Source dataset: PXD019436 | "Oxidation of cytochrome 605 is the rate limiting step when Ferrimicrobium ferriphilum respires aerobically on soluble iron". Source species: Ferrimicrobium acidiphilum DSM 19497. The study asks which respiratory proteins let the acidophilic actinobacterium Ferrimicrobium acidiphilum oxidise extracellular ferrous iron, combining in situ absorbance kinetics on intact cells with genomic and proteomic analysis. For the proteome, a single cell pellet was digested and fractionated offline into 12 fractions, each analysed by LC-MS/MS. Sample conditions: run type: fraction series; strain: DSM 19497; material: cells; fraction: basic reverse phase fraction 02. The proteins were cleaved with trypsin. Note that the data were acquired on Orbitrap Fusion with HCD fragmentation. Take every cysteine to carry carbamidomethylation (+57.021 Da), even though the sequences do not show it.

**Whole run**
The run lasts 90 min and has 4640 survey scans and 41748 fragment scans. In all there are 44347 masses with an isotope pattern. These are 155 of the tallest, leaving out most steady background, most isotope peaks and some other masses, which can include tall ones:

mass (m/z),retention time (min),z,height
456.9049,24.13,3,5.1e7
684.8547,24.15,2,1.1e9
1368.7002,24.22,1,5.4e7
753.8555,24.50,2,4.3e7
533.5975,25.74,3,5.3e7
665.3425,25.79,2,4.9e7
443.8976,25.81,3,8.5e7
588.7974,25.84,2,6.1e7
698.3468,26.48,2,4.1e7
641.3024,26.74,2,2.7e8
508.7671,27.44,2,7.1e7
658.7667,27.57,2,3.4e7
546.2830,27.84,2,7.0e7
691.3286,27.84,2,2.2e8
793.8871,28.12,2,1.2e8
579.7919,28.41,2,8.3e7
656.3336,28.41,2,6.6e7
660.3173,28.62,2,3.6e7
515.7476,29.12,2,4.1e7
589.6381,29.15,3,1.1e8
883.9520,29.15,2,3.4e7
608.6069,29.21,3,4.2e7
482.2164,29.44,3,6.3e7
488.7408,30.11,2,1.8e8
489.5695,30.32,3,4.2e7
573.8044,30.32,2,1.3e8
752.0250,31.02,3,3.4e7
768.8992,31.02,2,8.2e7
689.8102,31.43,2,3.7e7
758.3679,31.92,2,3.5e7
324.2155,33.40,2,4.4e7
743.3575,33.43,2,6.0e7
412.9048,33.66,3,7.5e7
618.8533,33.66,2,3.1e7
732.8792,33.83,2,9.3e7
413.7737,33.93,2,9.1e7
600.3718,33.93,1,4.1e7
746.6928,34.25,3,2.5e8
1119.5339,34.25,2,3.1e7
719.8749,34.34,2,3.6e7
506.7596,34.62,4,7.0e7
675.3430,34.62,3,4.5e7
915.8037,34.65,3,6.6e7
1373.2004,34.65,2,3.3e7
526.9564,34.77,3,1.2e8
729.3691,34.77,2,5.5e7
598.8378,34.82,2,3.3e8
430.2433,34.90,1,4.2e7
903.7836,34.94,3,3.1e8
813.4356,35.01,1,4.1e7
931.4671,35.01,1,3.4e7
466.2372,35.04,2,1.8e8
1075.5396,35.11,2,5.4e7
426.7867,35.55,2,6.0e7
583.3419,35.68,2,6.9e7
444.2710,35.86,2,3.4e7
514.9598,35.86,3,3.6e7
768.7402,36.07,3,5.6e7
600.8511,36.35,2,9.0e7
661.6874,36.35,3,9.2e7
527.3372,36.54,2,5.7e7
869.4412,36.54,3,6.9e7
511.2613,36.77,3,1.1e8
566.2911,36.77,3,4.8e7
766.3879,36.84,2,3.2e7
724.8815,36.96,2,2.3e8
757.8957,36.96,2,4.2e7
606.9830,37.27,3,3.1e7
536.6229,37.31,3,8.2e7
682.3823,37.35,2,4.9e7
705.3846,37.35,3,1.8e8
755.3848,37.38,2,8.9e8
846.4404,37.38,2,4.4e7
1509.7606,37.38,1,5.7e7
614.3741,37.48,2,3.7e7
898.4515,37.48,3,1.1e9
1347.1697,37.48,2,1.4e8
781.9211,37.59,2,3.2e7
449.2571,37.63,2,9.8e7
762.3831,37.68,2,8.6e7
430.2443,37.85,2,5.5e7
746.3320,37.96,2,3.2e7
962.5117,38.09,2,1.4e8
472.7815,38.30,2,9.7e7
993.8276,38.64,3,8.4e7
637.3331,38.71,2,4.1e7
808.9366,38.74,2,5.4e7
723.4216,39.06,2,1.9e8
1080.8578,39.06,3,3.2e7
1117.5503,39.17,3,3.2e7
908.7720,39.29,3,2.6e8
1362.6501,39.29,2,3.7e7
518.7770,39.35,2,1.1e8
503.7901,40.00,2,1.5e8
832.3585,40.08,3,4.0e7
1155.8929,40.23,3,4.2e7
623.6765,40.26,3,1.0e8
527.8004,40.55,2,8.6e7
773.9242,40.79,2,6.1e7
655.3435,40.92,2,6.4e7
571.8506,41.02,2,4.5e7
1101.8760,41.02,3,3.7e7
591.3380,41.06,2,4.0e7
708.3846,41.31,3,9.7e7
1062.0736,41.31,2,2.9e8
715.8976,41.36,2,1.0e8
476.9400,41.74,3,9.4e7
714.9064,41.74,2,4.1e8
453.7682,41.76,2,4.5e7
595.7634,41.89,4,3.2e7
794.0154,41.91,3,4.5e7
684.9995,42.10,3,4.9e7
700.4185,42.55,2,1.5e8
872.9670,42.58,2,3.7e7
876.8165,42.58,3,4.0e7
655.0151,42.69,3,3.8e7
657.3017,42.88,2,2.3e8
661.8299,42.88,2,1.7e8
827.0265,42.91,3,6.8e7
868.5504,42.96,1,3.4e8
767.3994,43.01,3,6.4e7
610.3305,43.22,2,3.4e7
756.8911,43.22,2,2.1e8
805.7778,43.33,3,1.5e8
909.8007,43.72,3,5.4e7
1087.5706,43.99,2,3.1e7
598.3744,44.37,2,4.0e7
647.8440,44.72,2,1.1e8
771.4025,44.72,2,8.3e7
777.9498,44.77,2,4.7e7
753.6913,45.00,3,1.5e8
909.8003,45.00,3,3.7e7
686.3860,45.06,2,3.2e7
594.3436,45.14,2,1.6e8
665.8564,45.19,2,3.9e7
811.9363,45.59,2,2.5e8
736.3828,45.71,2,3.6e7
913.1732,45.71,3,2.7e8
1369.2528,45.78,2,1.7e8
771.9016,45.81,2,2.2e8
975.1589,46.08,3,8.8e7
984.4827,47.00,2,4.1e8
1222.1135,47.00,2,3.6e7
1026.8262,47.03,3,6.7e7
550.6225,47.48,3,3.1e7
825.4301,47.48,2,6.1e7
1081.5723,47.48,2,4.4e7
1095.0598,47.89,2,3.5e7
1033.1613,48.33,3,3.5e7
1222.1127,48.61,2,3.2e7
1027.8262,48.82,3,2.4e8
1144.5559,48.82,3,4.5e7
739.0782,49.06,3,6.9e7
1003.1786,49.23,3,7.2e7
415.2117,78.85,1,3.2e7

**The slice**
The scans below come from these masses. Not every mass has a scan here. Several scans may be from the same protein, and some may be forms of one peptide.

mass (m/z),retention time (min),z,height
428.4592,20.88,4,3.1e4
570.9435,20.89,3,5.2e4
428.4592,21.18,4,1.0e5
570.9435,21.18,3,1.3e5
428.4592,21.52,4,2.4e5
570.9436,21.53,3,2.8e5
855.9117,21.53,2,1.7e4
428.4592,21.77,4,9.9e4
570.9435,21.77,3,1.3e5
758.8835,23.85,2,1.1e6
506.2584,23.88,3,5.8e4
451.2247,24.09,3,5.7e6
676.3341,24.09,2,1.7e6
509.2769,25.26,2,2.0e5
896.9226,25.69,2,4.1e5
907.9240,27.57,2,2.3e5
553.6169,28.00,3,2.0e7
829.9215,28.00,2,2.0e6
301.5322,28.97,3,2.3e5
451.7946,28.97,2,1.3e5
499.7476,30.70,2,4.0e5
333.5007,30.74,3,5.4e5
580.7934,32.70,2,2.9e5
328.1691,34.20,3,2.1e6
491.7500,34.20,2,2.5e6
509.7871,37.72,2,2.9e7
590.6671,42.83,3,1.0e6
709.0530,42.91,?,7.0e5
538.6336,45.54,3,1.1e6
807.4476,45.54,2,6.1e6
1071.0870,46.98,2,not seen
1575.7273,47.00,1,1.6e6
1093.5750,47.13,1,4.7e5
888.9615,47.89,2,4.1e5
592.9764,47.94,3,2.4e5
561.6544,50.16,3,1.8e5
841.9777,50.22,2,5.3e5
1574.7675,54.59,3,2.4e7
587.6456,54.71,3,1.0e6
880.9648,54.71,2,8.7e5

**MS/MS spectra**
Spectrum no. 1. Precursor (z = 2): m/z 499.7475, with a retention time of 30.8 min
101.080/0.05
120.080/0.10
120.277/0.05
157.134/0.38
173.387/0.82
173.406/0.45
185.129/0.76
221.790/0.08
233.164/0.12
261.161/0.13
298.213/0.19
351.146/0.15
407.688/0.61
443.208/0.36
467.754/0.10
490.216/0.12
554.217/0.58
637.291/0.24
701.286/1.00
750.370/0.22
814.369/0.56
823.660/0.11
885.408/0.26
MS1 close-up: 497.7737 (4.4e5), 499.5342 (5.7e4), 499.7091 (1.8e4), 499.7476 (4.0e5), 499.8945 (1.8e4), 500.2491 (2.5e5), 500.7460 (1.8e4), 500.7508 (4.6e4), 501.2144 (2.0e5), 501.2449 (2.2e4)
Ion assignments: [(701.286, "y6"), (185.129, "b2"), (407.688, "y7++"), (554.217, "y5"), (814.369, "y7"), (157.134, "a2"), (443.208, "y8++"), (885.408, "y8"), (637.291, "y6-CH4SO"), (750.370, "y7-CH4SO"), (298.213, "b3"), (351.146, "y6++"), (261.161, "int(LF)"), (233.164, "int(LF-CO)"), (490.216, "y5-CH4SO"), (120.080, "imm F")]
Likeliest peptide: IALFGM(ox)HGH (95%)
Source protein: Protease HtpX homolog (htpX, A0A0D8FRW7)

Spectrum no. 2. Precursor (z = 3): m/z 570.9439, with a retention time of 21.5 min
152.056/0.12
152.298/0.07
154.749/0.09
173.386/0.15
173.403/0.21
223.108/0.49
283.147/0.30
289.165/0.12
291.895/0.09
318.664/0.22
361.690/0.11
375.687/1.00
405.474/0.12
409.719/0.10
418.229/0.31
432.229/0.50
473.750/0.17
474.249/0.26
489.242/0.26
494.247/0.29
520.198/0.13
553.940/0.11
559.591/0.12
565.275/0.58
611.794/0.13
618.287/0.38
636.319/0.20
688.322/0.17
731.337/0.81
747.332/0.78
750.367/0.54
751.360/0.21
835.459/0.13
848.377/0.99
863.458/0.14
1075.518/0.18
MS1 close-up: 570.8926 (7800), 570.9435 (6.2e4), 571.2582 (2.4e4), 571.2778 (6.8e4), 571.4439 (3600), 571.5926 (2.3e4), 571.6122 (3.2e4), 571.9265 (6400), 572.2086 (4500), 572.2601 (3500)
Ion assignments: [(375.687, "b7++"), (848.377, "y7"), (747.332, "y6"), (565.275, "b5"), (750.367, "b7"), (432.229, "b8++"), (618.287, "y5"), (283.147, "b5++"), (494.247, "b4"), (489.242, "y4"), (318.664, "b6++"), (636.319, "b6"), (1075.518, "y9"), (473.750, "b9-H2O++"), (863.458, "b8"), (835.459, "a8"), (611.794, "b11++"), (289.165, "y2")]
Likeliest peptide: AREHAANLTQ(deam)Q(deam)AENR (99%)
Source protein: Cell wall synthesis protein Wag31 (FEAC_18950, A0A0D8FTG4)

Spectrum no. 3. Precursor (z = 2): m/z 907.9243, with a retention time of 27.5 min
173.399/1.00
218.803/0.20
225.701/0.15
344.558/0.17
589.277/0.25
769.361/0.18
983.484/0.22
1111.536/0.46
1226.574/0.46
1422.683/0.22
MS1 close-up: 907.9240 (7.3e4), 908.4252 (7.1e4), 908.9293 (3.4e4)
Ion assignments: [(1226.574, "b11"), (1111.536, "b10"), (589.277, "y6"), (1422.683, "b13"), (983.484, "b9"), (769.361, "b7")]
Likeliest peptide: ATQTHETTLQDPVDTSA (90%)
Source protein: Cell wall synthesis protein Wag31 (FEAC_18950, A0A0D8FTG4)

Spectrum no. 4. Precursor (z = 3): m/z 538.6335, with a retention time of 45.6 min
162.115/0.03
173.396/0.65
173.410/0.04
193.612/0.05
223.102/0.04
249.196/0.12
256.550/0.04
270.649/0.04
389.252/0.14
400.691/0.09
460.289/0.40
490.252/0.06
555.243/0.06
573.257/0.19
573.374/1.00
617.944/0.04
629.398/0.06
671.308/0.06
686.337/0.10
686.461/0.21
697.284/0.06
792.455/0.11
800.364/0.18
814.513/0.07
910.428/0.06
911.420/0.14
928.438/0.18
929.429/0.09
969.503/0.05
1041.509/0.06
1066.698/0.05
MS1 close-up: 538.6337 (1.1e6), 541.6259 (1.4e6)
Ion assignments: [(573.374, "y5"), (460.289, "y4"), (686.461, "y6"), (573.257, "b5"), (928.438, "b8"), (389.252, "y3"), (911.420, "b8-NH3"), (686.337, "b6"), (814.513, "y7"), (555.243, "b5-H2O"), (910.428, "b8-H2O"), (1041.509, "b9")]
Likeliest peptide: ITQDDLNQILATIR (99%)
Source protein: Cell wall synthesis protein Wag31 (FEAC_18950, A0A0D8FTG4)

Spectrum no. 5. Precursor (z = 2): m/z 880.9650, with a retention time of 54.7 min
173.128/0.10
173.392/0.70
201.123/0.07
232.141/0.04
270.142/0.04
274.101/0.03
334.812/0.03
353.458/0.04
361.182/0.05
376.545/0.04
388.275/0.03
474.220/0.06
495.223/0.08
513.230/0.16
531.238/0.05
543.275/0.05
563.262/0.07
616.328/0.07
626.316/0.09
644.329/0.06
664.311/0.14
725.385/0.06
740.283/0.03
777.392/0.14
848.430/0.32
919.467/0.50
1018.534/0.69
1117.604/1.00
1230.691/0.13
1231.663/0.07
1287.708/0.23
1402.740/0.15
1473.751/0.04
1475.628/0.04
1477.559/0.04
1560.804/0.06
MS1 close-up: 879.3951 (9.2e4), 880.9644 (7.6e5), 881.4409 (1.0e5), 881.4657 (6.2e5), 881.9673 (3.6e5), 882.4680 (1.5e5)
Ion assignments: [(1117.604, "y11"), (1018.534, "y10"), (919.467, "y9"), (848.430, "y8"), (1287.708, "y13"), (513.230, "b6-H2O"), (1402.740, "y14"), (664.311, "y6"), (777.392, "y7"), (1230.691, "y12"), (173.128, "a2"), (626.316, "b7-H2O"), (201.123, "b2"), (563.262, "y5"), (616.328, "a7"), (644.329, "b7"), (474.220, "b5"), (1560.804, "y16"), (725.385, "b8-H2O"), (531.238, "b6"), (361.182, "y3"), (270.142, "b3-H2O"), (1473.751, "y15"), (232.141, "y2"), (274.101, "int(SAD)")]
Likeliest peptide: SLSADGIVVAALTMAEGR (99%)
Source protein: Ribonuclease J 1 (rnjA, A0A0D8FVU2)

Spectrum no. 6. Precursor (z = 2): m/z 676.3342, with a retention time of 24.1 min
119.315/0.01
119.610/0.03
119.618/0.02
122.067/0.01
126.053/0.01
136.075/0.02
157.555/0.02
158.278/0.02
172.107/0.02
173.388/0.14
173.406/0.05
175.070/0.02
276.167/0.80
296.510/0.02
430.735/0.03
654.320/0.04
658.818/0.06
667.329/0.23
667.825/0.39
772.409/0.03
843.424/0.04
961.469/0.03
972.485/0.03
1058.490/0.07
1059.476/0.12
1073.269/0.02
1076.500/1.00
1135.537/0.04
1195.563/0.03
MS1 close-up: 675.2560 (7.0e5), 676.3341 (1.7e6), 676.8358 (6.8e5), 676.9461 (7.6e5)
Ion assignments: [(1076.500, "b9"), (276.167, "y2"), (667.825, "precursor-NH3++"), (667.329, "precursor-H2O++"), (1059.476, "b9-NH3"), (1058.490, "b9-H2O"), (1135.537, "y9-NH3"), (843.424, "y7-NH3"), (772.409, "y6-NH3"), (961.469, "b8"), (430.735, "y7++"), (972.485, "y8-NH3"), (172.107, "a2"), (136.075, "imm Y")]
Likeliest peptide: QAYEALREDTR (90%)
Source protein: Cell wall synthesis protein Wag31 (FEAC_18950, A0A0D8FTG4)

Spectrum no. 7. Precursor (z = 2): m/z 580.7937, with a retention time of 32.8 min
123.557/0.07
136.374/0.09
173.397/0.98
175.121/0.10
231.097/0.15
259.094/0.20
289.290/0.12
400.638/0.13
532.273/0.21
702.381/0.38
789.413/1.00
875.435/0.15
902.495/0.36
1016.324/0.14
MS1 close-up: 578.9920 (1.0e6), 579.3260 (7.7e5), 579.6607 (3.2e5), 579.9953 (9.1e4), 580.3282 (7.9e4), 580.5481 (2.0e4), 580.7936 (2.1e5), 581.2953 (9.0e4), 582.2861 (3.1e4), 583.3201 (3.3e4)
Ion assignments: [(789.413, "y7"), (702.381, "y6"), (902.495, "y8"), (532.273, "y4"), (259.094, "b2"), (231.097, "a2"), (175.121, "y1")]
Likeliest peptide: EEISGLDLER (99%)
Source protein: Cell wall synthesis protein Wag31 (FEAC_18950, A0A0D8FTG4)

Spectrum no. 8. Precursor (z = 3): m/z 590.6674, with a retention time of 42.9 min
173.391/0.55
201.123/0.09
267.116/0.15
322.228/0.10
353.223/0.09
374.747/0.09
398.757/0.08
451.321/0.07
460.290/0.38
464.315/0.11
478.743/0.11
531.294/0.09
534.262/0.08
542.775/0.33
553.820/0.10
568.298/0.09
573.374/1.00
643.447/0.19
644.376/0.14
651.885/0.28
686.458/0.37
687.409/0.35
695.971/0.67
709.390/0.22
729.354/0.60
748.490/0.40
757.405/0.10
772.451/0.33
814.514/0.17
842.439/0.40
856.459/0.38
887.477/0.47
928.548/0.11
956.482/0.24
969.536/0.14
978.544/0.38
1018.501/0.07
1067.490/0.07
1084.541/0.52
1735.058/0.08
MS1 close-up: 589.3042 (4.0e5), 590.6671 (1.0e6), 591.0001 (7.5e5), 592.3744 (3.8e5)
Relative to scan 4, this peptide measures about 156.10 Da heavier. The peaks in common include scan 4's y4, y5, y6 and y7. Shifted by that mass: that scan's b5 to 729.354 (b6 here), b6 to 842.439 (b7 here), b8 to 1084.541 (b9 here).
Ion assignments: [(573.374, "y5"), (729.354, "b6"), (1084.541, "b9"), (842.439, "b7"), (460.290, "y4"), (686.458, "y6"), (542.775, "b9++"), (956.482, "b8"), (814.514, "y7"), (478.743, "b8++"), (398.757, "y7-H2O++"), (534.262, "b9-NH3++")]
Likeliest peptide: RITQDDLNQILATIR (90%)
Source protein: Cell wall synthesis protein Wag31 (FEAC_18950, A0A0D8FTG4)

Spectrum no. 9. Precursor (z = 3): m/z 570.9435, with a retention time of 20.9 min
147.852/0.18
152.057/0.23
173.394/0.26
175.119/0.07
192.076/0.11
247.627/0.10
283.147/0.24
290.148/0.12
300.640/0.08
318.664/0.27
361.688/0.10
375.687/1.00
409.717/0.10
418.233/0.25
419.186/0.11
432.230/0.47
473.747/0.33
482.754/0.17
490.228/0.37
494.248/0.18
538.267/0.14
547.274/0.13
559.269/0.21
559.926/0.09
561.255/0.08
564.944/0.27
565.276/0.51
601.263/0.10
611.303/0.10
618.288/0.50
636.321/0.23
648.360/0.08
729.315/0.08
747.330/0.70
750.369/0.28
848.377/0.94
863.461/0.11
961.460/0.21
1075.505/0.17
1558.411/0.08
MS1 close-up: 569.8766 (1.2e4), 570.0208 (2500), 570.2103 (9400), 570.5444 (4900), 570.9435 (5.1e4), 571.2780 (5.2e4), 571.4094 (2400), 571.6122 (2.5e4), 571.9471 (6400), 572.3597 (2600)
Same precursor as scan 2. A modification may sit on another residue here, which would move the fragments between the two sites. The peaks in common include scan 2's b7, b7++, b8, b8++, y5, y6, y7 and y9.
Ion assignments: [(375.687, "b7++"), (848.377, "y7"), (747.330, "y6"), (565.276, "precursor-H2O+++ iso1"), (618.288, "y5"), (432.230, "b8++"), (490.228, "y4"), (473.747, "b9-H2O++"), (750.369, "b7"), (318.664, "b6++"), (564.944, "precursor-H2O+++"), (283.147, "b5++"), (636.321, "b6"), (961.460, "y8"), (494.248, "b4"), (482.754, "b9++"), (1075.505, "y9"), (538.267, "b10-H2O++"), (547.274, "b10++"), (290.148, "y2"), (863.461, "b8"), (419.186, "y3"), (611.303, "b11++"), (601.263, "y5-NH3"), (247.627, "b4++"), (729.315, "y6-H2O"), (300.640, "y5-H2O++"), (175.119, "y1")]
Likeliest peptide: AREHAANLTQ(deam)QAEN(deam)R (99%)
Source protein: Cell wall synthesis protein Wag31 (FEAC_18950, A0A0D8FTG4)

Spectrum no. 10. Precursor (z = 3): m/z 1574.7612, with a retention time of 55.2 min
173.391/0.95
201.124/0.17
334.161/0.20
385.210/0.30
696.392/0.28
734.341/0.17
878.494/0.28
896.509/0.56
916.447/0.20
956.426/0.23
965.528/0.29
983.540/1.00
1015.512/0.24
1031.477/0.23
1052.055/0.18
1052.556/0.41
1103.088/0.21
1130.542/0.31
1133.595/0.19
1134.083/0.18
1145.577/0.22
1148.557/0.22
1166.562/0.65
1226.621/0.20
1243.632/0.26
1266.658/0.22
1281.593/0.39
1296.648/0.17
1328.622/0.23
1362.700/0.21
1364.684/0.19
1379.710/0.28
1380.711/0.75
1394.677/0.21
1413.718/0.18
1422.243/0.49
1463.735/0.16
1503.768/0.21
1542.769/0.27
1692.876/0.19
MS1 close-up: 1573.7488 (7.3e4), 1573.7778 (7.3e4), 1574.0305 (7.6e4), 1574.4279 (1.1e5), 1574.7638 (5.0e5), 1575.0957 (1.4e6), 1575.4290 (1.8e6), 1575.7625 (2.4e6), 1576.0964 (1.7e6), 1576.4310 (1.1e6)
Ion assignments: -
Likeliest peptide: unknown

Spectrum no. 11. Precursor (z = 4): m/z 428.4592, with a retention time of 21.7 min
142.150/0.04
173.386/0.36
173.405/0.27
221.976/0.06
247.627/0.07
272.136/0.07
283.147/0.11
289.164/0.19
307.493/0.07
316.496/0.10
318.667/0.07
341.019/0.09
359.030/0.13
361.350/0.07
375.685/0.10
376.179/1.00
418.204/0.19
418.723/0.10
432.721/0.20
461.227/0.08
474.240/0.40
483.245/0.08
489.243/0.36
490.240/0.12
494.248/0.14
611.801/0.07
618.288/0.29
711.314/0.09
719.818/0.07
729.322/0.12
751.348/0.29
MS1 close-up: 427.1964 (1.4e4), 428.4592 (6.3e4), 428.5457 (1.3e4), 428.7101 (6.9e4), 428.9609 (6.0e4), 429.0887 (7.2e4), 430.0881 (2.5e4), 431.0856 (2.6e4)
The same neutral mass as scan 9, in a different charge state. A modification may sit on another residue here, which would move the fragments between the two sites. The peaks in common include that scan's b4, b4++, b5++, b6++ and y5.
Ion assignments: [(376.179, "b7++"), (474.240, "b9-H2O++"), (489.243, "y4"), (618.288, "y5"), (751.348, "b7"), (432.721, "b8++"), (289.164, "y2"), (418.204, "y3"), (494.248, "b4"), (729.322, "y6-NH3"), (283.147, "b5++"), (483.245, "b9++"), (318.667, "b6++"), (611.801, "b11++"), (247.627, "b4++"), (272.136, "y2-NH3")]
Likeliest peptide: AREHAAN(deam)LTQQ(deam)AENR (95%)
Source protein: Cell wall synthesis protein Wag31 (FEAC_18950, A0A0D8FTG4)

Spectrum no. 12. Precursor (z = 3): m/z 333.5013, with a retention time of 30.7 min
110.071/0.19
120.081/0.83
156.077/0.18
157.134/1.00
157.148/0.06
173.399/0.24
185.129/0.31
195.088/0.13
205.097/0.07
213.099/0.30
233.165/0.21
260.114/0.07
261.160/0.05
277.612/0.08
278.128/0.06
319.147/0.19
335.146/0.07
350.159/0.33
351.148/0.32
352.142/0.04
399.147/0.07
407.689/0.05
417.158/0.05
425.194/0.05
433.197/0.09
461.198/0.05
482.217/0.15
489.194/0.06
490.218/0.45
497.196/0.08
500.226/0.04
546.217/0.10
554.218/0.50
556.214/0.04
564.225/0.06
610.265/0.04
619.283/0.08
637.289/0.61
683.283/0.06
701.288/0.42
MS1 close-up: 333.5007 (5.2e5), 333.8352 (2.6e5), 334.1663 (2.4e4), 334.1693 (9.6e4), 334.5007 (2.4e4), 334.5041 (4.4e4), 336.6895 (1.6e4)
The same neutral mass as scan 1, in a different charge state and at about the same time. Shared peaks include that scan's b2, y5, y6, y6++ and y7++.
Ion assignments: [(157.134, "a2"), (120.081, "imm F"), (637.289, "y6-CH4SO"), (554.218, "y5"), (490.218, "y5-CH4SO"), (701.288, "y6"), (350.159, "y3"), (351.148, "y6++"), (185.129, "b2"), (213.099, "y2"), (233.165, "int(LF-CO)"), (319.147, "y6-CH4SO++"), (110.071, "imm H"), (156.077, "y1"), (195.088, "y2-H2O"), (433.197, "y4-CH4SO"), (497.196, "y4"), (277.612, "y5++"), (205.097, "int(FG)"), (399.147, "int(GM(ox)HG)"), (489.194, "int(FGM(ox)H)"), (407.689, "y7++"), (261.160, "int(LF)")]
Likeliest peptide: IALFGM(ox)HGH (99%)
Source protein: Protease HtpX homolog (htpX, A0A0D8FRW7)

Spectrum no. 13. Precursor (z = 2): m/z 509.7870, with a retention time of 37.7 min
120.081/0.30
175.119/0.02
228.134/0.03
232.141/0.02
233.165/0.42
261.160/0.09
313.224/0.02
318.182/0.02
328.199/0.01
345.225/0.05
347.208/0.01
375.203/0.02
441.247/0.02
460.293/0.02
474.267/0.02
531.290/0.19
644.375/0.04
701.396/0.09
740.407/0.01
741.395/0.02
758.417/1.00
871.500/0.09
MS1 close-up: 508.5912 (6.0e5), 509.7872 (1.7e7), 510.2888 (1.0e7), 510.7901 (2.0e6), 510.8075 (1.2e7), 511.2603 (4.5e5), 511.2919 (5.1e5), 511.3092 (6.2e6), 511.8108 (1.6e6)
Ion assignments: [(758.417, "y8"), (233.165, "a2"), (120.081, "imm F"), (531.290, "y5"), (871.500, "y9"), (261.160, "b2"), (701.396, "y7"), (345.225, "y3"), (644.375, "y6"), (228.134, "int(LGG)"), (375.203, "b4"), (741.395, "y8-NH3"), (232.141, "y2"), (474.267, "y4"), (318.182, "b3"), (175.119, "y1"), (347.208, "a4"), (740.407, "y8-H2O"), (328.199, "y3-NH3")]
Likeliest peptide: FLGGLGEIGR (99%)
Source protein: Ribonuclease J 1 (rnjA, A0A0D8FVU2)

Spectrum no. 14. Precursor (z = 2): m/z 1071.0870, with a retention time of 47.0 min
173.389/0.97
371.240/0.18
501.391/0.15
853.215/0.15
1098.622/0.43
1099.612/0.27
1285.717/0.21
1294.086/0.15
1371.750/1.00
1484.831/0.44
Ion assignments: [(1371.750, "y13"), (1484.831, "y14"), (1098.622, "y10"), (371.240, "y3")]
Likeliest peptide: LGCVNLISSVGTDLVIEPVR (60%)
Source protein: Fumarate reductase iron-sulfur subunit (sdhB, A0A0D8FTF3), if the peptide is right

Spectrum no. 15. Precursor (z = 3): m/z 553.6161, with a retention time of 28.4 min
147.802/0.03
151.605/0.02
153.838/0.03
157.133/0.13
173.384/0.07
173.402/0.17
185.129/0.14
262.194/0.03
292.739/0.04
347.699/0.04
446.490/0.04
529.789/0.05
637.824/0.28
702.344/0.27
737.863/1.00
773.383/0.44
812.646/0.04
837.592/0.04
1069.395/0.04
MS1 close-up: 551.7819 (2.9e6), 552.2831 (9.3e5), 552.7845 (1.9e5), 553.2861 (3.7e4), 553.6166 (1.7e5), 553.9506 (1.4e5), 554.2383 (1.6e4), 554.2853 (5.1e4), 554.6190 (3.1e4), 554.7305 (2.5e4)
Ion assignments: [(737.863, "y13++"), (773.383, "y14++"), (637.824, "y11++"), (702.344, "y12++"), (185.129, "b2"), (157.133, "a2"), (529.789, "y9++")]
Likeliest peptide: LAAESELEEGRQ(deam)VAR (80%)
Source protein: Cell wall synthesis protein Wag31 (FEAC_18950, A0A0D8FTG4), if the peptide is right

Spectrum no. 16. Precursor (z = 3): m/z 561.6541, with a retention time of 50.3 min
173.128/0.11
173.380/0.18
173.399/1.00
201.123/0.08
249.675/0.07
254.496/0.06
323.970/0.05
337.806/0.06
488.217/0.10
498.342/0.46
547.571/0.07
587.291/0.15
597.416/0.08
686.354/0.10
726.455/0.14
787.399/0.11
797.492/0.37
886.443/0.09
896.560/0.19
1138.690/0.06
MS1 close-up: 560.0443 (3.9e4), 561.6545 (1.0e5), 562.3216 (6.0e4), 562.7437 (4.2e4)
Ion assignments: [(498.342, "y4"), (797.492, "y7"), (896.560, "y8"), (726.455, "y6"), (787.399, "b7"), (173.128, "a2"), (686.354, "int(PFDQVV)"), (488.217, "int(PFDQ)"), (201.123, "b2"), (597.416, "y5"), (249.675, "y4++")]
Likeliest peptide: VTPFDQVVAEVPLLR (90%)
Source protein: Uncharacterized protein (FEAC_09060, A0A0D8FYK4)

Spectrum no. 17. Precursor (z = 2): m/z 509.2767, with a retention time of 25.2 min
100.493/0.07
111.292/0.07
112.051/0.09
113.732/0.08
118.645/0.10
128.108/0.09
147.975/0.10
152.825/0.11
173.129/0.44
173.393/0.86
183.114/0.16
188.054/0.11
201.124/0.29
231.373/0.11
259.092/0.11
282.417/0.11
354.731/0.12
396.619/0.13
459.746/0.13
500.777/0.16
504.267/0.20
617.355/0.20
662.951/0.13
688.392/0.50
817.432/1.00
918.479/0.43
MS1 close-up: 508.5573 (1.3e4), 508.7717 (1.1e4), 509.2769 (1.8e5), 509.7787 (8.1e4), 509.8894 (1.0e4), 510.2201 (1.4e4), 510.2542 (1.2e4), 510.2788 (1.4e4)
Ion assignments: [(817.432, "y7"), (688.392, "y6"), (173.129, "a2"), (918.479, "y8"), (201.124, "b2"), (617.355, "y5"), (504.267, "y4"), (183.114, "b2-H2O"), (459.746, "y8++"), (259.092, "int(EE)")]
Likeliest peptide: VTEAIEEVK (99%)
Source protein: Fumarate reductase iron-sulfur subunit (sdhB, A0A0D8FTF3)

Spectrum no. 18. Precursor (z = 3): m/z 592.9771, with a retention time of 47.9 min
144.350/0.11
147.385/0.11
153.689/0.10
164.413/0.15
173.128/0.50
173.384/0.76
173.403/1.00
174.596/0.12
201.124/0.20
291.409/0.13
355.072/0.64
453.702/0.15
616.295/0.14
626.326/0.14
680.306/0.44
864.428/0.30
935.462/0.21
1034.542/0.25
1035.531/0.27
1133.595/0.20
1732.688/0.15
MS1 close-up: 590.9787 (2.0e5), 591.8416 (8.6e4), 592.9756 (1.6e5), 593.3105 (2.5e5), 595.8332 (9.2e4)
Relative to scan 5, this peptide measures about 15.99 Da heavier. Recurring here: that scan's b2. Shifted by that mass: scan 5's y6 to 680.306, y8 to 864.428, y9 to 935.462, y10 to 1034.542, y11 to 1133.595.
Ion assignments: [(173.128, "a2"), (680.306, "y6"), (864.428, "y8"), (1034.542, "y10"), (935.462, "y9"), (201.124, "b2"), (1133.595, "y11"), (626.326, "b7-H2O")]
Likeliest peptide: SLSADGIVVAALTM(ox)AEGR (90%)
Source protein: Ribonuclease J 1 (rnjA, A0A0D8FVU2)

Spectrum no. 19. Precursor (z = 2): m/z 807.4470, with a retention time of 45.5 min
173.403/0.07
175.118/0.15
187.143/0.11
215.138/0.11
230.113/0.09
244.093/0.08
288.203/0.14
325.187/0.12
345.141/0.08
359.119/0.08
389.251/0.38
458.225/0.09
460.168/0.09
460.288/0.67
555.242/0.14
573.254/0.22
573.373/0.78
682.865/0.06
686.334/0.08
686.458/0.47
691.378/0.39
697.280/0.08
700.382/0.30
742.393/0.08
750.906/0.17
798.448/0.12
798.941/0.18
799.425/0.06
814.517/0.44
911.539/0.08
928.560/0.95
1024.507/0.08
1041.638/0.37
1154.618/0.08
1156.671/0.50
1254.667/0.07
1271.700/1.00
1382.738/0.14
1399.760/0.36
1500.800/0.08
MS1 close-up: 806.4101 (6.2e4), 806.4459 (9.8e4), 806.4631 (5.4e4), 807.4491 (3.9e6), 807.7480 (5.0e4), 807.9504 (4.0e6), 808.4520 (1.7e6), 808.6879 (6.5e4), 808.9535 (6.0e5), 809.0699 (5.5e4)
The same neutral mass as scan 4, in a different charge state and at about the same time. The peaks in common include scan 4's b5, b6, y3, y4, y5, y6 and y7.
Ion assignments: [(1271.700, "y11"), (928.560, "y8"), (573.373, "y5"), (460.288, "y4"), (1156.671, "y10"), (686.458, "y6"), (814.517, "y7"), (691.378, "y12-H2O++"), (389.251, "y3"), (1041.638, "y9"), (1399.760, "y12"), (700.382, "y12++"), (573.254, "b5"), (798.941, "precursor-NH3++"), (750.906, "y13++"), (175.118, "y1"), (288.203, "y2"), (1382.738, "y12-NH3"), (555.242, "b5-H2O"), (325.187, "b3-H2O"), (798.448, "precursor-H2O++"), (215.138, "b2"), (187.143, "a2"), (230.113, "int(TQ)"), (460.168, "int(TQDD)"), (458.225, "b4"), (1500.800, "y13"), (911.539, "y8-NH3"), (345.141, "int(TQD)"), (742.393, "y13-NH3++"), (686.334, "b6"), (244.093, "int(QD)"), (359.119, "int(QDD)"), (1154.618, "b10"), (1254.667, "y11-NH3")]
Likeliest peptide: ITQDDLNQILATIR (99%)
Source protein: Cell wall synthesis protein Wag31 (FEAC_18950, A0A0D8FTG4)

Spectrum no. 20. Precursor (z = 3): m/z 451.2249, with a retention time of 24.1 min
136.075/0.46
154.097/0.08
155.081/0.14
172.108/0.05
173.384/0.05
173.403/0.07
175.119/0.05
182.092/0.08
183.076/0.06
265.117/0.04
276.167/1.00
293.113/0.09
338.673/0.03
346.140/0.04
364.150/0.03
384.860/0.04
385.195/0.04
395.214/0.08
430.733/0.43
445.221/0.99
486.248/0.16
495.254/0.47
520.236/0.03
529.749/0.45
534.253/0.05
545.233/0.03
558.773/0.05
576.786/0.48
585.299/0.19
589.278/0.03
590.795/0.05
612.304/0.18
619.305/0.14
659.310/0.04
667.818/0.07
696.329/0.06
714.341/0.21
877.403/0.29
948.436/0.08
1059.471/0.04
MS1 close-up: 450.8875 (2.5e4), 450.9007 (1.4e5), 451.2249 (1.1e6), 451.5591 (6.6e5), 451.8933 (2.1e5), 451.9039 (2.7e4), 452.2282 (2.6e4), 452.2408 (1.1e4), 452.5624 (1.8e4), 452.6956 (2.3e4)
Ion assignments: [(276.167, "y2"), (445.221, "precursor-H2O+++"), (576.786, "y9++"), (495.254, "y8++"), (136.075, "imm Y"), (529.749, "b9-H2O++"), (430.733, "y7++"), (612.304, "y10++"), (486.248, "y8-H2O++"), (293.113, "int(YE)"), (182.092, "b2-H2O"), (395.214, "y6++"), (183.076, "b2-NH3"), (172.108, "a2"), (175.119, "y1"), (385.195, "y9+++ iso1"), (1059.471, "b9-NH3"), (346.140, "b3-NH3"), (384.860, "y9+++"), (265.117, "int(YE-CO)"), (659.310, "b6-NH3"), (338.673, "y5++"), (520.236, "y4"), (545.233, "b5-H2O"), (364.150, "int(AYE)"), (589.278, "b10++")]
Likeliest peptide: QAYEALREDTR (99%)
Source protein: Cell wall synthesis protein Wag31 (FEAC_18950, A0A0D8FTG4)

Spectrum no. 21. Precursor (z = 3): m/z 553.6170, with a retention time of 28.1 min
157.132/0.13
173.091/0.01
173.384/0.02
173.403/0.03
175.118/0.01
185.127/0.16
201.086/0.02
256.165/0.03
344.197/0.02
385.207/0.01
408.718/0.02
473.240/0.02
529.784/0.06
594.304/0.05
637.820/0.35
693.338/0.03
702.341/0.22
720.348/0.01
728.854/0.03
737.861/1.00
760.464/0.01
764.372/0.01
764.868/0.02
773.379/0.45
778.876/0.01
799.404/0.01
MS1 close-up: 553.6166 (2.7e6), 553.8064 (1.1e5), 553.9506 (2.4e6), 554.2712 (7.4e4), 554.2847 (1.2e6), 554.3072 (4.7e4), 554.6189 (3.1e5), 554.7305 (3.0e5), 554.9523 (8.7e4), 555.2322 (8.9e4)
Ion assignments: [(737.861, "y13++"), (773.379, "y14++"), (637.820, "y11++"), (702.341, "y12++"), (185.127, "b2"), (157.132, "a2"), (529.784, "y9++"), (594.304, "y10++"), (693.338, "y12-H2O++"), (256.165, "b3"), (728.854, "y13-H2O++"), (201.086, "int(AE)"), (344.197, "y6++"), (473.240, "y8++"), (764.868, "y14-NH3++"), (408.718, "y7++"), (173.091, "int(AE-CO)"), (385.207, "b4"), (764.372, "y14-H2O++"), (175.118, "y1"), (799.404, "y7-NH3")]
Likeliest peptide: LAAESELEEGRQ(deam)VAR (95%)
Source protein: Cell wall synthesis protein Wag31 (FEAC_18950, A0A0D8FTG4)

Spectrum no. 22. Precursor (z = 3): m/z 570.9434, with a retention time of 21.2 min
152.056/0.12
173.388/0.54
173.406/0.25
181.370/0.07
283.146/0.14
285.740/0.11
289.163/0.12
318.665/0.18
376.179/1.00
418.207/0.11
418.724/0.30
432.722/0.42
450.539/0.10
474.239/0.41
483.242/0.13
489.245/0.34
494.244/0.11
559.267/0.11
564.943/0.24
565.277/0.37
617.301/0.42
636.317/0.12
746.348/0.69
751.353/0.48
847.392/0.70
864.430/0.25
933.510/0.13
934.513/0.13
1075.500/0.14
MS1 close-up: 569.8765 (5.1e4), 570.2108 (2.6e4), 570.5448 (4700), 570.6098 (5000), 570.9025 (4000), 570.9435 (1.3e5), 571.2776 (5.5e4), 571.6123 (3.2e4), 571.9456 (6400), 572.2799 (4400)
Same precursor as scan 9 and at about the same time. A modification may sit on another residue here, which would move the fragments between the two sites. The peaks in common include that scan's b4, b5++, b6, b6++ and y9.
Ion assignments: [(376.179, "b7++"), (847.392, "y7"), (746.348, "y6"), (751.353, "b7"), (617.301, "y5"), (432.722, "b8++"), (474.239, "b9-H2O++"), (565.277, "b5"), (489.245, "y4"), (864.430, "b8"), (564.943, "precursor-H2O+++"), (318.665, "b6++"), (1075.500, "y9"), (283.146, "b5++"), (483.242, "b9++"), (636.317, "b6"), (289.163, "y2"), (494.244, "b4"), (418.207, "y3")]
Likeliest peptide: AREHAAN(deam)LTQ(deam)QAENR (95%)
Source protein: Cell wall synthesis protein Wag31 (FEAC_18950, A0A0D8FTG4)

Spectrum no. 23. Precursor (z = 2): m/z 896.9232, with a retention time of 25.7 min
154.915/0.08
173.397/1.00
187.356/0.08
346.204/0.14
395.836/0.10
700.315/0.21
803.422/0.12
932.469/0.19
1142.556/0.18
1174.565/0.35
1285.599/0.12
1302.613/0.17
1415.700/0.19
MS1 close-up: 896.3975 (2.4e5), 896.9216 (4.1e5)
Ion assignments: [(1174.565, "y10"), (932.469, "y8"), (1415.700, "y12"), (1302.613, "y11"), (346.204, "y3"), (803.422, "y7"), (1285.599, "y11-NH3")]
Likeliest peptide: M(ox)ETLQNQETDQLAQK (90%)
Source protein: Cell wall synthesis protein Wag31 (FEAC_18950, A0A0D8FTG4)

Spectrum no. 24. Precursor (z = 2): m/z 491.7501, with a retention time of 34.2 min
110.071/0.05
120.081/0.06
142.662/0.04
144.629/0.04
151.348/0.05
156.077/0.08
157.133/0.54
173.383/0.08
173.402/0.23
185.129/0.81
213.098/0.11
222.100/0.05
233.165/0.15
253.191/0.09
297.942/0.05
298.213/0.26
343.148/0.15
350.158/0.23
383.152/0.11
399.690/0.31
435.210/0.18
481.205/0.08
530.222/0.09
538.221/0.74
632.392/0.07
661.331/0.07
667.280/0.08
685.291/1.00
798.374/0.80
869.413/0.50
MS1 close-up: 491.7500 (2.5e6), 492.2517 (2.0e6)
Against scan 1, the neutral mass is about 15.99 Da lighter. The peaks in common include that scan's b2 and b3. Moved by the same mass, divided by the ion's charge: scan 1's y5 to 538.221, y6 to 685.291, y6++ to 343.148, y7 to 798.374, y7++ to 399.690.
Ion assignments: [(685.291, "y6"), (185.129, "b2"), (798.374, "y7"), (538.221, "y5"), (157.133, "a2"), (869.413, "y8"), (399.690, "y7++"), (298.213, "b3"), (350.158, "y3"), (435.210, "y8++"), (343.148, "y6++"), (213.098, "y2"), (383.152, "int(GMHG)"), (156.077, "y1"), (481.205, "y4"), (120.081, "imm F"), (110.071, "imm H")]
Likeliest peptide: IALFGMHGH (99%)
Source protein: Protease HtpX homolog (htpX, A0A0D8FRW7)

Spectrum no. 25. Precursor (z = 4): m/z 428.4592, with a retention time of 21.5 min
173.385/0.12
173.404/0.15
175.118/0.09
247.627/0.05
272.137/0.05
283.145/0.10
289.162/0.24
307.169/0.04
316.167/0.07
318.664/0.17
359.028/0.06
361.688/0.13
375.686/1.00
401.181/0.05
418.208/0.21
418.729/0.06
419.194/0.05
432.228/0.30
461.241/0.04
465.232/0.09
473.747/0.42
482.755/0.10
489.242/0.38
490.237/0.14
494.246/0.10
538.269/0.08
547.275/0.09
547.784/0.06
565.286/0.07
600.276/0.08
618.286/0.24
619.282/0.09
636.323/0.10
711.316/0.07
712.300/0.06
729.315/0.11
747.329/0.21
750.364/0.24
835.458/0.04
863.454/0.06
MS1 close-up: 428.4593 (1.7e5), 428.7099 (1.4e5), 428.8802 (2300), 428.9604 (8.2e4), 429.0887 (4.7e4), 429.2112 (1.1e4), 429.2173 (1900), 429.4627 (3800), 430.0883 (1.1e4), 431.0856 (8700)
The same precursor as scan 11 and at about the same time. A modification may sit on another residue here, which would move the fragments between the two sites. The peaks in common include that scan's b4, b4++, b5++, b6++, y2, y3, y4 and y5.
Ion assignments: [(375.686, "b7++"), (473.747, "b9-H2O++"), (489.242, "y4"), (432.228, "b8++"), (289.162, "y2"), (750.364, "b7"), (618.286, "y5"), (418.208, "y3"), (747.329, "y6"), (318.664, "b6++"), (729.315, "y6-H2O"), (636.323, "b6"), (494.246, "b4"), (482.755, "b9++"), (283.145, "b5++"), (175.118, "y1"), (547.275, "b10++"), (538.269, "b10-H2O++"), (600.276, "y5-H2O"), (565.286, "b5"), (863.454, "b8"), (247.627, "b4++"), (401.181, "y3-NH3"), (272.137, "y2-NH3"), (835.458, "a8")]
Likeliest peptide: AREHAANLTQ(deam)Q(deam)AENR (99%)
Source protein: Cell wall synthesis protein Wag31 (FEAC_18950, A0A0D8FTG4)

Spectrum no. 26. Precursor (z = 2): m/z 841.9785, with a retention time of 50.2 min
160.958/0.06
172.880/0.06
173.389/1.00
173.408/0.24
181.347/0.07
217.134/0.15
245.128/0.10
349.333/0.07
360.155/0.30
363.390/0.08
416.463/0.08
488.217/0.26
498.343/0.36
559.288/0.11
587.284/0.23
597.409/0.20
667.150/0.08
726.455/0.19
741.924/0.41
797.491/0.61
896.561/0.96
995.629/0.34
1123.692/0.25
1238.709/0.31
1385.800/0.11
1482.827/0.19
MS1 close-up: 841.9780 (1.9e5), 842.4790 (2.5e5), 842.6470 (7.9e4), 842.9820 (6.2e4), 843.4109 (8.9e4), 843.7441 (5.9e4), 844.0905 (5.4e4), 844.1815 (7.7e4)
Same neutral mass as scan 16, in a different charge state and at about the same time. The peaks in common include scan 16's y4, y5, y6, y7 and y8.
Ion assignments: [(896.561, "y8"), (797.491, "y7"), (741.924, "y13++"), (498.343, "y4"), (995.629, "y9"), (1238.709, "y11"), (360.155, "int(PFD)"), (488.217, "int(PFDQ)"), (1123.692, "y10"), (587.284, "int(PFDQV)"), (597.409, "y5"), (726.455, "y6"), (1482.827, "y13"), (217.134, "int(PF-CO)"), (1385.800, "y12"), (245.128, "int(PF)")]
Likeliest peptide: VTPFDQVVAEVPLLR (99%)
Source protein: Uncharacterized protein (FEAC_09060, A0A0D8FYK4)

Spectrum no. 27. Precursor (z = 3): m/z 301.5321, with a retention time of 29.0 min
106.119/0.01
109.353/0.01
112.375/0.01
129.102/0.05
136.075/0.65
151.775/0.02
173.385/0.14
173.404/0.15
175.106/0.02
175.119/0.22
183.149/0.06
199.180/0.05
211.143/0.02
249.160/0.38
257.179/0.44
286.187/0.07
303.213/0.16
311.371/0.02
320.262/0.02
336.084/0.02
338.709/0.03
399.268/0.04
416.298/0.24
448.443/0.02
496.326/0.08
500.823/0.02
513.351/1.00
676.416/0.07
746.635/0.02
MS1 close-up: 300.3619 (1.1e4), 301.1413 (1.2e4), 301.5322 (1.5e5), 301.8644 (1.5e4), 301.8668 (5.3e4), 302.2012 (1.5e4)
Ion assignments: [(513.351, "y4"), (136.075, "imm Y"), (257.179, "y4++"), (416.298, "y3"), (175.119, "y1"), (303.213, "y2"), (496.326, "y4-NH3"), (286.187, "y2-NH3"), (676.416, "y5"), (183.149, "int(PL-CO)"), (199.180, "a2"), (399.268, "y3-NH3"), (338.709, "y5++"), (211.143, "int(PL)")]
Likeliest peptide: ILYPLKR (99%)
Source protein: Dimethyl sulfoxide reductase DmsA (dmsA, A0A0D8FXE4)

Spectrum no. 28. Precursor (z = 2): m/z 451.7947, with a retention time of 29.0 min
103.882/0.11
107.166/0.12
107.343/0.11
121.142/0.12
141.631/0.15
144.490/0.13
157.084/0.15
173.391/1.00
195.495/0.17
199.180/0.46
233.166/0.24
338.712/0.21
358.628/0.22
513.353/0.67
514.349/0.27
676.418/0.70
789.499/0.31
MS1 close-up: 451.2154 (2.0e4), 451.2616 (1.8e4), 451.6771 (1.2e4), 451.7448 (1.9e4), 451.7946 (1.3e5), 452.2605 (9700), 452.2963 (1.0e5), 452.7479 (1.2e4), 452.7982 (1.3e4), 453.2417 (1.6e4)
Same neutral mass as scan 27, at another charge and at about the same time. Recurring here: that scan's y4, y5 and y5++.
Ion assignments: [(676.418, "y5"), (513.353, "y4"), (199.180, "a2"), (789.499, "y6"), (338.712, "y5++")]
Likeliest peptide: ILYPLKR (95%)
Source protein: Dimethyl sulfoxide reductase DmsA (dmsA, A0A0D8FXE4)

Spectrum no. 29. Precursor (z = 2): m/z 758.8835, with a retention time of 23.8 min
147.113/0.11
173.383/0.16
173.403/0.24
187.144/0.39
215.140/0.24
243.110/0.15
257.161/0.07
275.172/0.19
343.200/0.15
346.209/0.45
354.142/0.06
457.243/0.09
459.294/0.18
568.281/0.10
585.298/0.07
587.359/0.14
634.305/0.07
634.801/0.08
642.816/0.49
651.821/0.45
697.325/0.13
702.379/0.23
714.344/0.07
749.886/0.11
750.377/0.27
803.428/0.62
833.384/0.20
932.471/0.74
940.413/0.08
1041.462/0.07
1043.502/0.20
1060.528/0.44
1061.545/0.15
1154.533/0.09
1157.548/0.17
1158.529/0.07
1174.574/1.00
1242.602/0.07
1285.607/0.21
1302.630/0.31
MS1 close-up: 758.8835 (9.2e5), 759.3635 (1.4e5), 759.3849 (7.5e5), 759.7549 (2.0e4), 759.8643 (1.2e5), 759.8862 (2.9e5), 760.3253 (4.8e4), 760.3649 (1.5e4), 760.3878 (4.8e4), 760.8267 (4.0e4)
Against scan 23, the neutral mass is about 276.08 Da lighter. Recurring here: that scan's y3, y7, y8, y10 and y11.
Ion assignments: [(1174.574, "y10"), (932.471, "y8"), (803.428, "y7"), (642.816, "y11-H2O++"), (651.821, "y11++"), (346.209, "y3"), (1060.528, "y9"), (187.144, "a2"), (1302.630, "y11"), (750.377, "precursor-NH3++"), (215.140, "b2"), (702.379, "y6"), (1285.607, "y11-NH3"), (1043.502, "y9-NH3"), (275.172, "y2"), (459.294, "y4"), (1157.548, "y10-NH3"), (343.200, "b3"), (243.110, "int(QN)"), (587.359, "y5"), (697.325, "b6-NH3"), (147.113, "y1"), (749.886, "precursor-H2O++"), (568.281, "b5-NH3"), (1154.533, "b10-NH3"), (457.243, "b4"), (585.298, "b5"), (714.344, "b6"), (1041.462, "b9-NH3"), (257.161, "y2-H2O"), (1242.602, "b11")]
Likeliest peptide: TLQNQETDQLAQK (99%)
Source protein: Cell wall synthesis protein Wag31 (FEAC_18950, A0A0D8FTG4)

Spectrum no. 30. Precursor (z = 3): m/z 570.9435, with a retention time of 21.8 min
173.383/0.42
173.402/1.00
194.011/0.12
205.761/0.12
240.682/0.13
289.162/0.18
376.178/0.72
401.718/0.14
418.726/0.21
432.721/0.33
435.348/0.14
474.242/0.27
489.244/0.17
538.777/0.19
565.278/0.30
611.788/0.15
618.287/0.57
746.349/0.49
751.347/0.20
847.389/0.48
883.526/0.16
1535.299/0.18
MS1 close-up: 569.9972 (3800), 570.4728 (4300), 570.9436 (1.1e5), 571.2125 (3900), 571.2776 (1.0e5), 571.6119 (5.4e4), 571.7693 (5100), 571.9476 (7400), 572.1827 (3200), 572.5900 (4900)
Same precursor as scan 22. A modification may sit on another residue here, which would move the fragments between the two sites. Recurring here: scan 22's b5, b7, b7++, b8++, y2, y4, y6 and y7.
Ion assignments: [(376.178, "b7++"), (618.287, "y5"), (746.349, "y6"), (847.389, "y7"), (432.721, "b8++"), (565.278, "b5"), (474.242, "b9-H2O++"), (751.347, "b7"), (289.162, "y2"), (489.244, "y4"), (611.788, "b11++")]
Likeliest peptide: AREHAAN(deam)LTQQ(deam)AENR (90%)
Source protein: Cell wall synthesis protein Wag31 (FEAC_18950, A0A0D8FTG4)

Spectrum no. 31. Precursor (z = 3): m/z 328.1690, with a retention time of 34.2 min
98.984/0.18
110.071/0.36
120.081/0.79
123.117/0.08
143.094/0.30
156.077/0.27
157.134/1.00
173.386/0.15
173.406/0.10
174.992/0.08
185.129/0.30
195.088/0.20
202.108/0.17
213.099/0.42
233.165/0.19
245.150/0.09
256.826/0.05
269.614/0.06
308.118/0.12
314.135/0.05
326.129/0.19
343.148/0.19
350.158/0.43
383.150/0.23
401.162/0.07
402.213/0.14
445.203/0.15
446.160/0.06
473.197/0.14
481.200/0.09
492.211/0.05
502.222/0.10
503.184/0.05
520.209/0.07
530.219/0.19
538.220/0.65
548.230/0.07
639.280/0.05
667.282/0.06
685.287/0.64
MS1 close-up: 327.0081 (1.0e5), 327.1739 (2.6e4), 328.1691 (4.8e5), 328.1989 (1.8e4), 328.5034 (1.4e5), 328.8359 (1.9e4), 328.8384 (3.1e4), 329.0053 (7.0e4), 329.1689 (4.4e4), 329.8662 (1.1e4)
The same neutral mass as scan 24, at another charge and at about the same time. The peaks in common include scan 24's b2, y1, y2, y3, y4, y5, y6 and y6++.
Ion assignments: [(157.134, "a2"), (120.081, "imm F"), (538.220, "y5"), (685.287, "y6"), (350.158, "y3"), (213.099, "y2"), (110.071, "imm H"), (185.129, "b2"), (156.077, "y1"), (383.150, "int(GMHG)"), (195.088, "y2-H2O"), (343.148, "y6++"), (326.129, "int(GMH)"), (473.197, "int(FGMH)"), (481.200, "y4"), (269.614, "y5++")]
Likeliest peptide: IALFGMHGH (99%)
Source protein: Protease HtpX homolog (htpX, A0A0D8FRW7)

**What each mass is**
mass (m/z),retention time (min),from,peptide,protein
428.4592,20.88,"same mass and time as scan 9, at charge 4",AREHAANLTQ(deam)QAEN(deam)R,Cell wall synthesis protein Wag31 (A0A0D8FTG4)
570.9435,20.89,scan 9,AREHAANLTQ(deam)QAEN(deam)R,Cell wall synthesis protein Wag31 (A0A0D8FTG4)
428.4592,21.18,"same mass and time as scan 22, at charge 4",AREHAAN(deam)LTQ(deam)QAENR,Cell wall synthesis protein Wag31 (A0A0D8FTG4)
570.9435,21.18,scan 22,AREHAAN(deam)LTQ(deam)QAENR,Cell wall synthesis protein Wag31 (A0A0D8FTG4)
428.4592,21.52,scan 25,AREHAANLTQ(deam)Q(deam)AENR,Cell wall synthesis protein Wag31 (A0A0D8FTG4)
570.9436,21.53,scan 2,AREHAANLTQ(deam)Q(deam)AENR,Cell wall synthesis protein Wag31 (A0A0D8FTG4)
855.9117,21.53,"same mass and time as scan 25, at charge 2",AREHAANLTQ(deam)Q(deam)AENR,Cell wall synthesis protein Wag31 (A0A0D8FTG4)
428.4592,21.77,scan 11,AREHAAN(deam)LTQQ(deam)AENR,Cell wall synthesis protein Wag31 (A0A0D8FTG4)
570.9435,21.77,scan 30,AREHAAN(deam)LTQQ(deam)AENR,Cell wall synthesis protein Wag31 (A0A0D8FTG4)
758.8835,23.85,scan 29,TLQNQETDQLAQK,Cell wall synthesis protein Wag31 (A0A0D8FTG4)
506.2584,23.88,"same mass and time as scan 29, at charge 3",TLQNQETDQLAQK,Cell wall synthesis protein Wag31 (A0A0D8FTG4)
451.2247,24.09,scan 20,QAYEALREDTR,Cell wall synthesis protein Wag31 (A0A0D8FTG4)
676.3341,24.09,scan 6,QAYEALREDTR,Cell wall synthesis protein Wag31 (A0A0D8FTG4)
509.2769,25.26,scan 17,VTEAIEEVK,sdhB
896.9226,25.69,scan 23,M(ox)ETLQNQETDQLAQK,Cell wall synthesis protein Wag31 (A0A0D8FTG4)
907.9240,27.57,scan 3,ATQTHETTLQDPVDTSA,Cell wall synthesis protein Wag31 (A0A0D8FTG4)
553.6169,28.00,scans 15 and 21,LAAESELEEGRQ(deam)VAR,Cell wall synthesis protein Wag31 (A0A0D8FTG4)
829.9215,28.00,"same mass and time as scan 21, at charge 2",LAAESELEEGRQ(deam)VAR,Cell wall synthesis protein Wag31 (A0A0D8FTG4)
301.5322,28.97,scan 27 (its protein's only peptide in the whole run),ILYPLKR,dmsA (rests on one peptide)
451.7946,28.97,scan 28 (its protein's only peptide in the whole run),ILYPLKR,dmsA (rests on one peptide)
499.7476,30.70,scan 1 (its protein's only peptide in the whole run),IALFGM(ox)HGH,htpX (rests on one peptide)
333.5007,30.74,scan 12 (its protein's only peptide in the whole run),IALFGM(ox)HGH,htpX (rests on one peptide)
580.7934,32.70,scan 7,EEISGLDLER,Cell wall synthesis protein Wag31 (A0A0D8FTG4)
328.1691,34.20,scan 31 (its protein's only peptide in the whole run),IALFGMHGH,htpX (rests on one peptide)
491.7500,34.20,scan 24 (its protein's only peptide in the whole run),IALFGMHGH,htpX (rests on one peptide)
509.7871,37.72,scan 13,FLGGLGEIGR,rnjA
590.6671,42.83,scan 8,RITQDDLNQILATIR,Cell wall synthesis protein Wag31 (A0A0D8FTG4)
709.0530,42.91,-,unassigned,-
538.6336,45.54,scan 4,ITQDDLNQILATIR,Cell wall synthesis protein Wag31 (A0A0D8FTG4)
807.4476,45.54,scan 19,ITQDDLNQILATIR,Cell wall synthesis protein Wag31 (A0A0D8FTG4)
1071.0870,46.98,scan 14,LGCVNLISSVGTDLVIEPVR (uncertain),"sdhB, if the peptide is right"
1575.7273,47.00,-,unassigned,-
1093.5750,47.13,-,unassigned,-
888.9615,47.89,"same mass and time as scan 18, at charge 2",SLSADGIVVAALTM(ox)AEGR,rnjA
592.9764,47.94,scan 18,SLSADGIVVAALTM(ox)AEGR,rnjA
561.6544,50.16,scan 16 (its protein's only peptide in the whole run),VTPFDQVVAEVPLLR,Uncharacterized protein (A0A0D8FYK4) (rests on one peptide)
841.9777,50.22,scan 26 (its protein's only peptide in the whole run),VTPFDQVVAEVPLLR,Uncharacterized protein (A0A0D8FYK4) (rests on one peptide)
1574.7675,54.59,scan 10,unassigned,-
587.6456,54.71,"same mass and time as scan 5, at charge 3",SLSADGIVVAALTMAEGR,rnjA
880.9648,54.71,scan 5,SLSADGIVVAALTMAEGR,rnjA

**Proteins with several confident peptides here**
- Scans 2, 3, 4, 6, 7, 8, 9, 11, 19, 20, 21, 22, 23, 25, 29 and 30: 9 peptides of Cell wall synthesis protein Wag31 (FEAC_18950, A0A0D8FTG4). These scans cover residues 55-65, 124-138, 177-191, 197-206, 267-283, 501-515 and 537-551 of its 735 residues. Scan 15 may belong here too.
- Scans 5, 13 and 18: 2 peptides of Ribonuclease J 1 (rnjA, A0A0D8FVU2). These scans cover residues 15-24 and 463-480 of its 555 residues.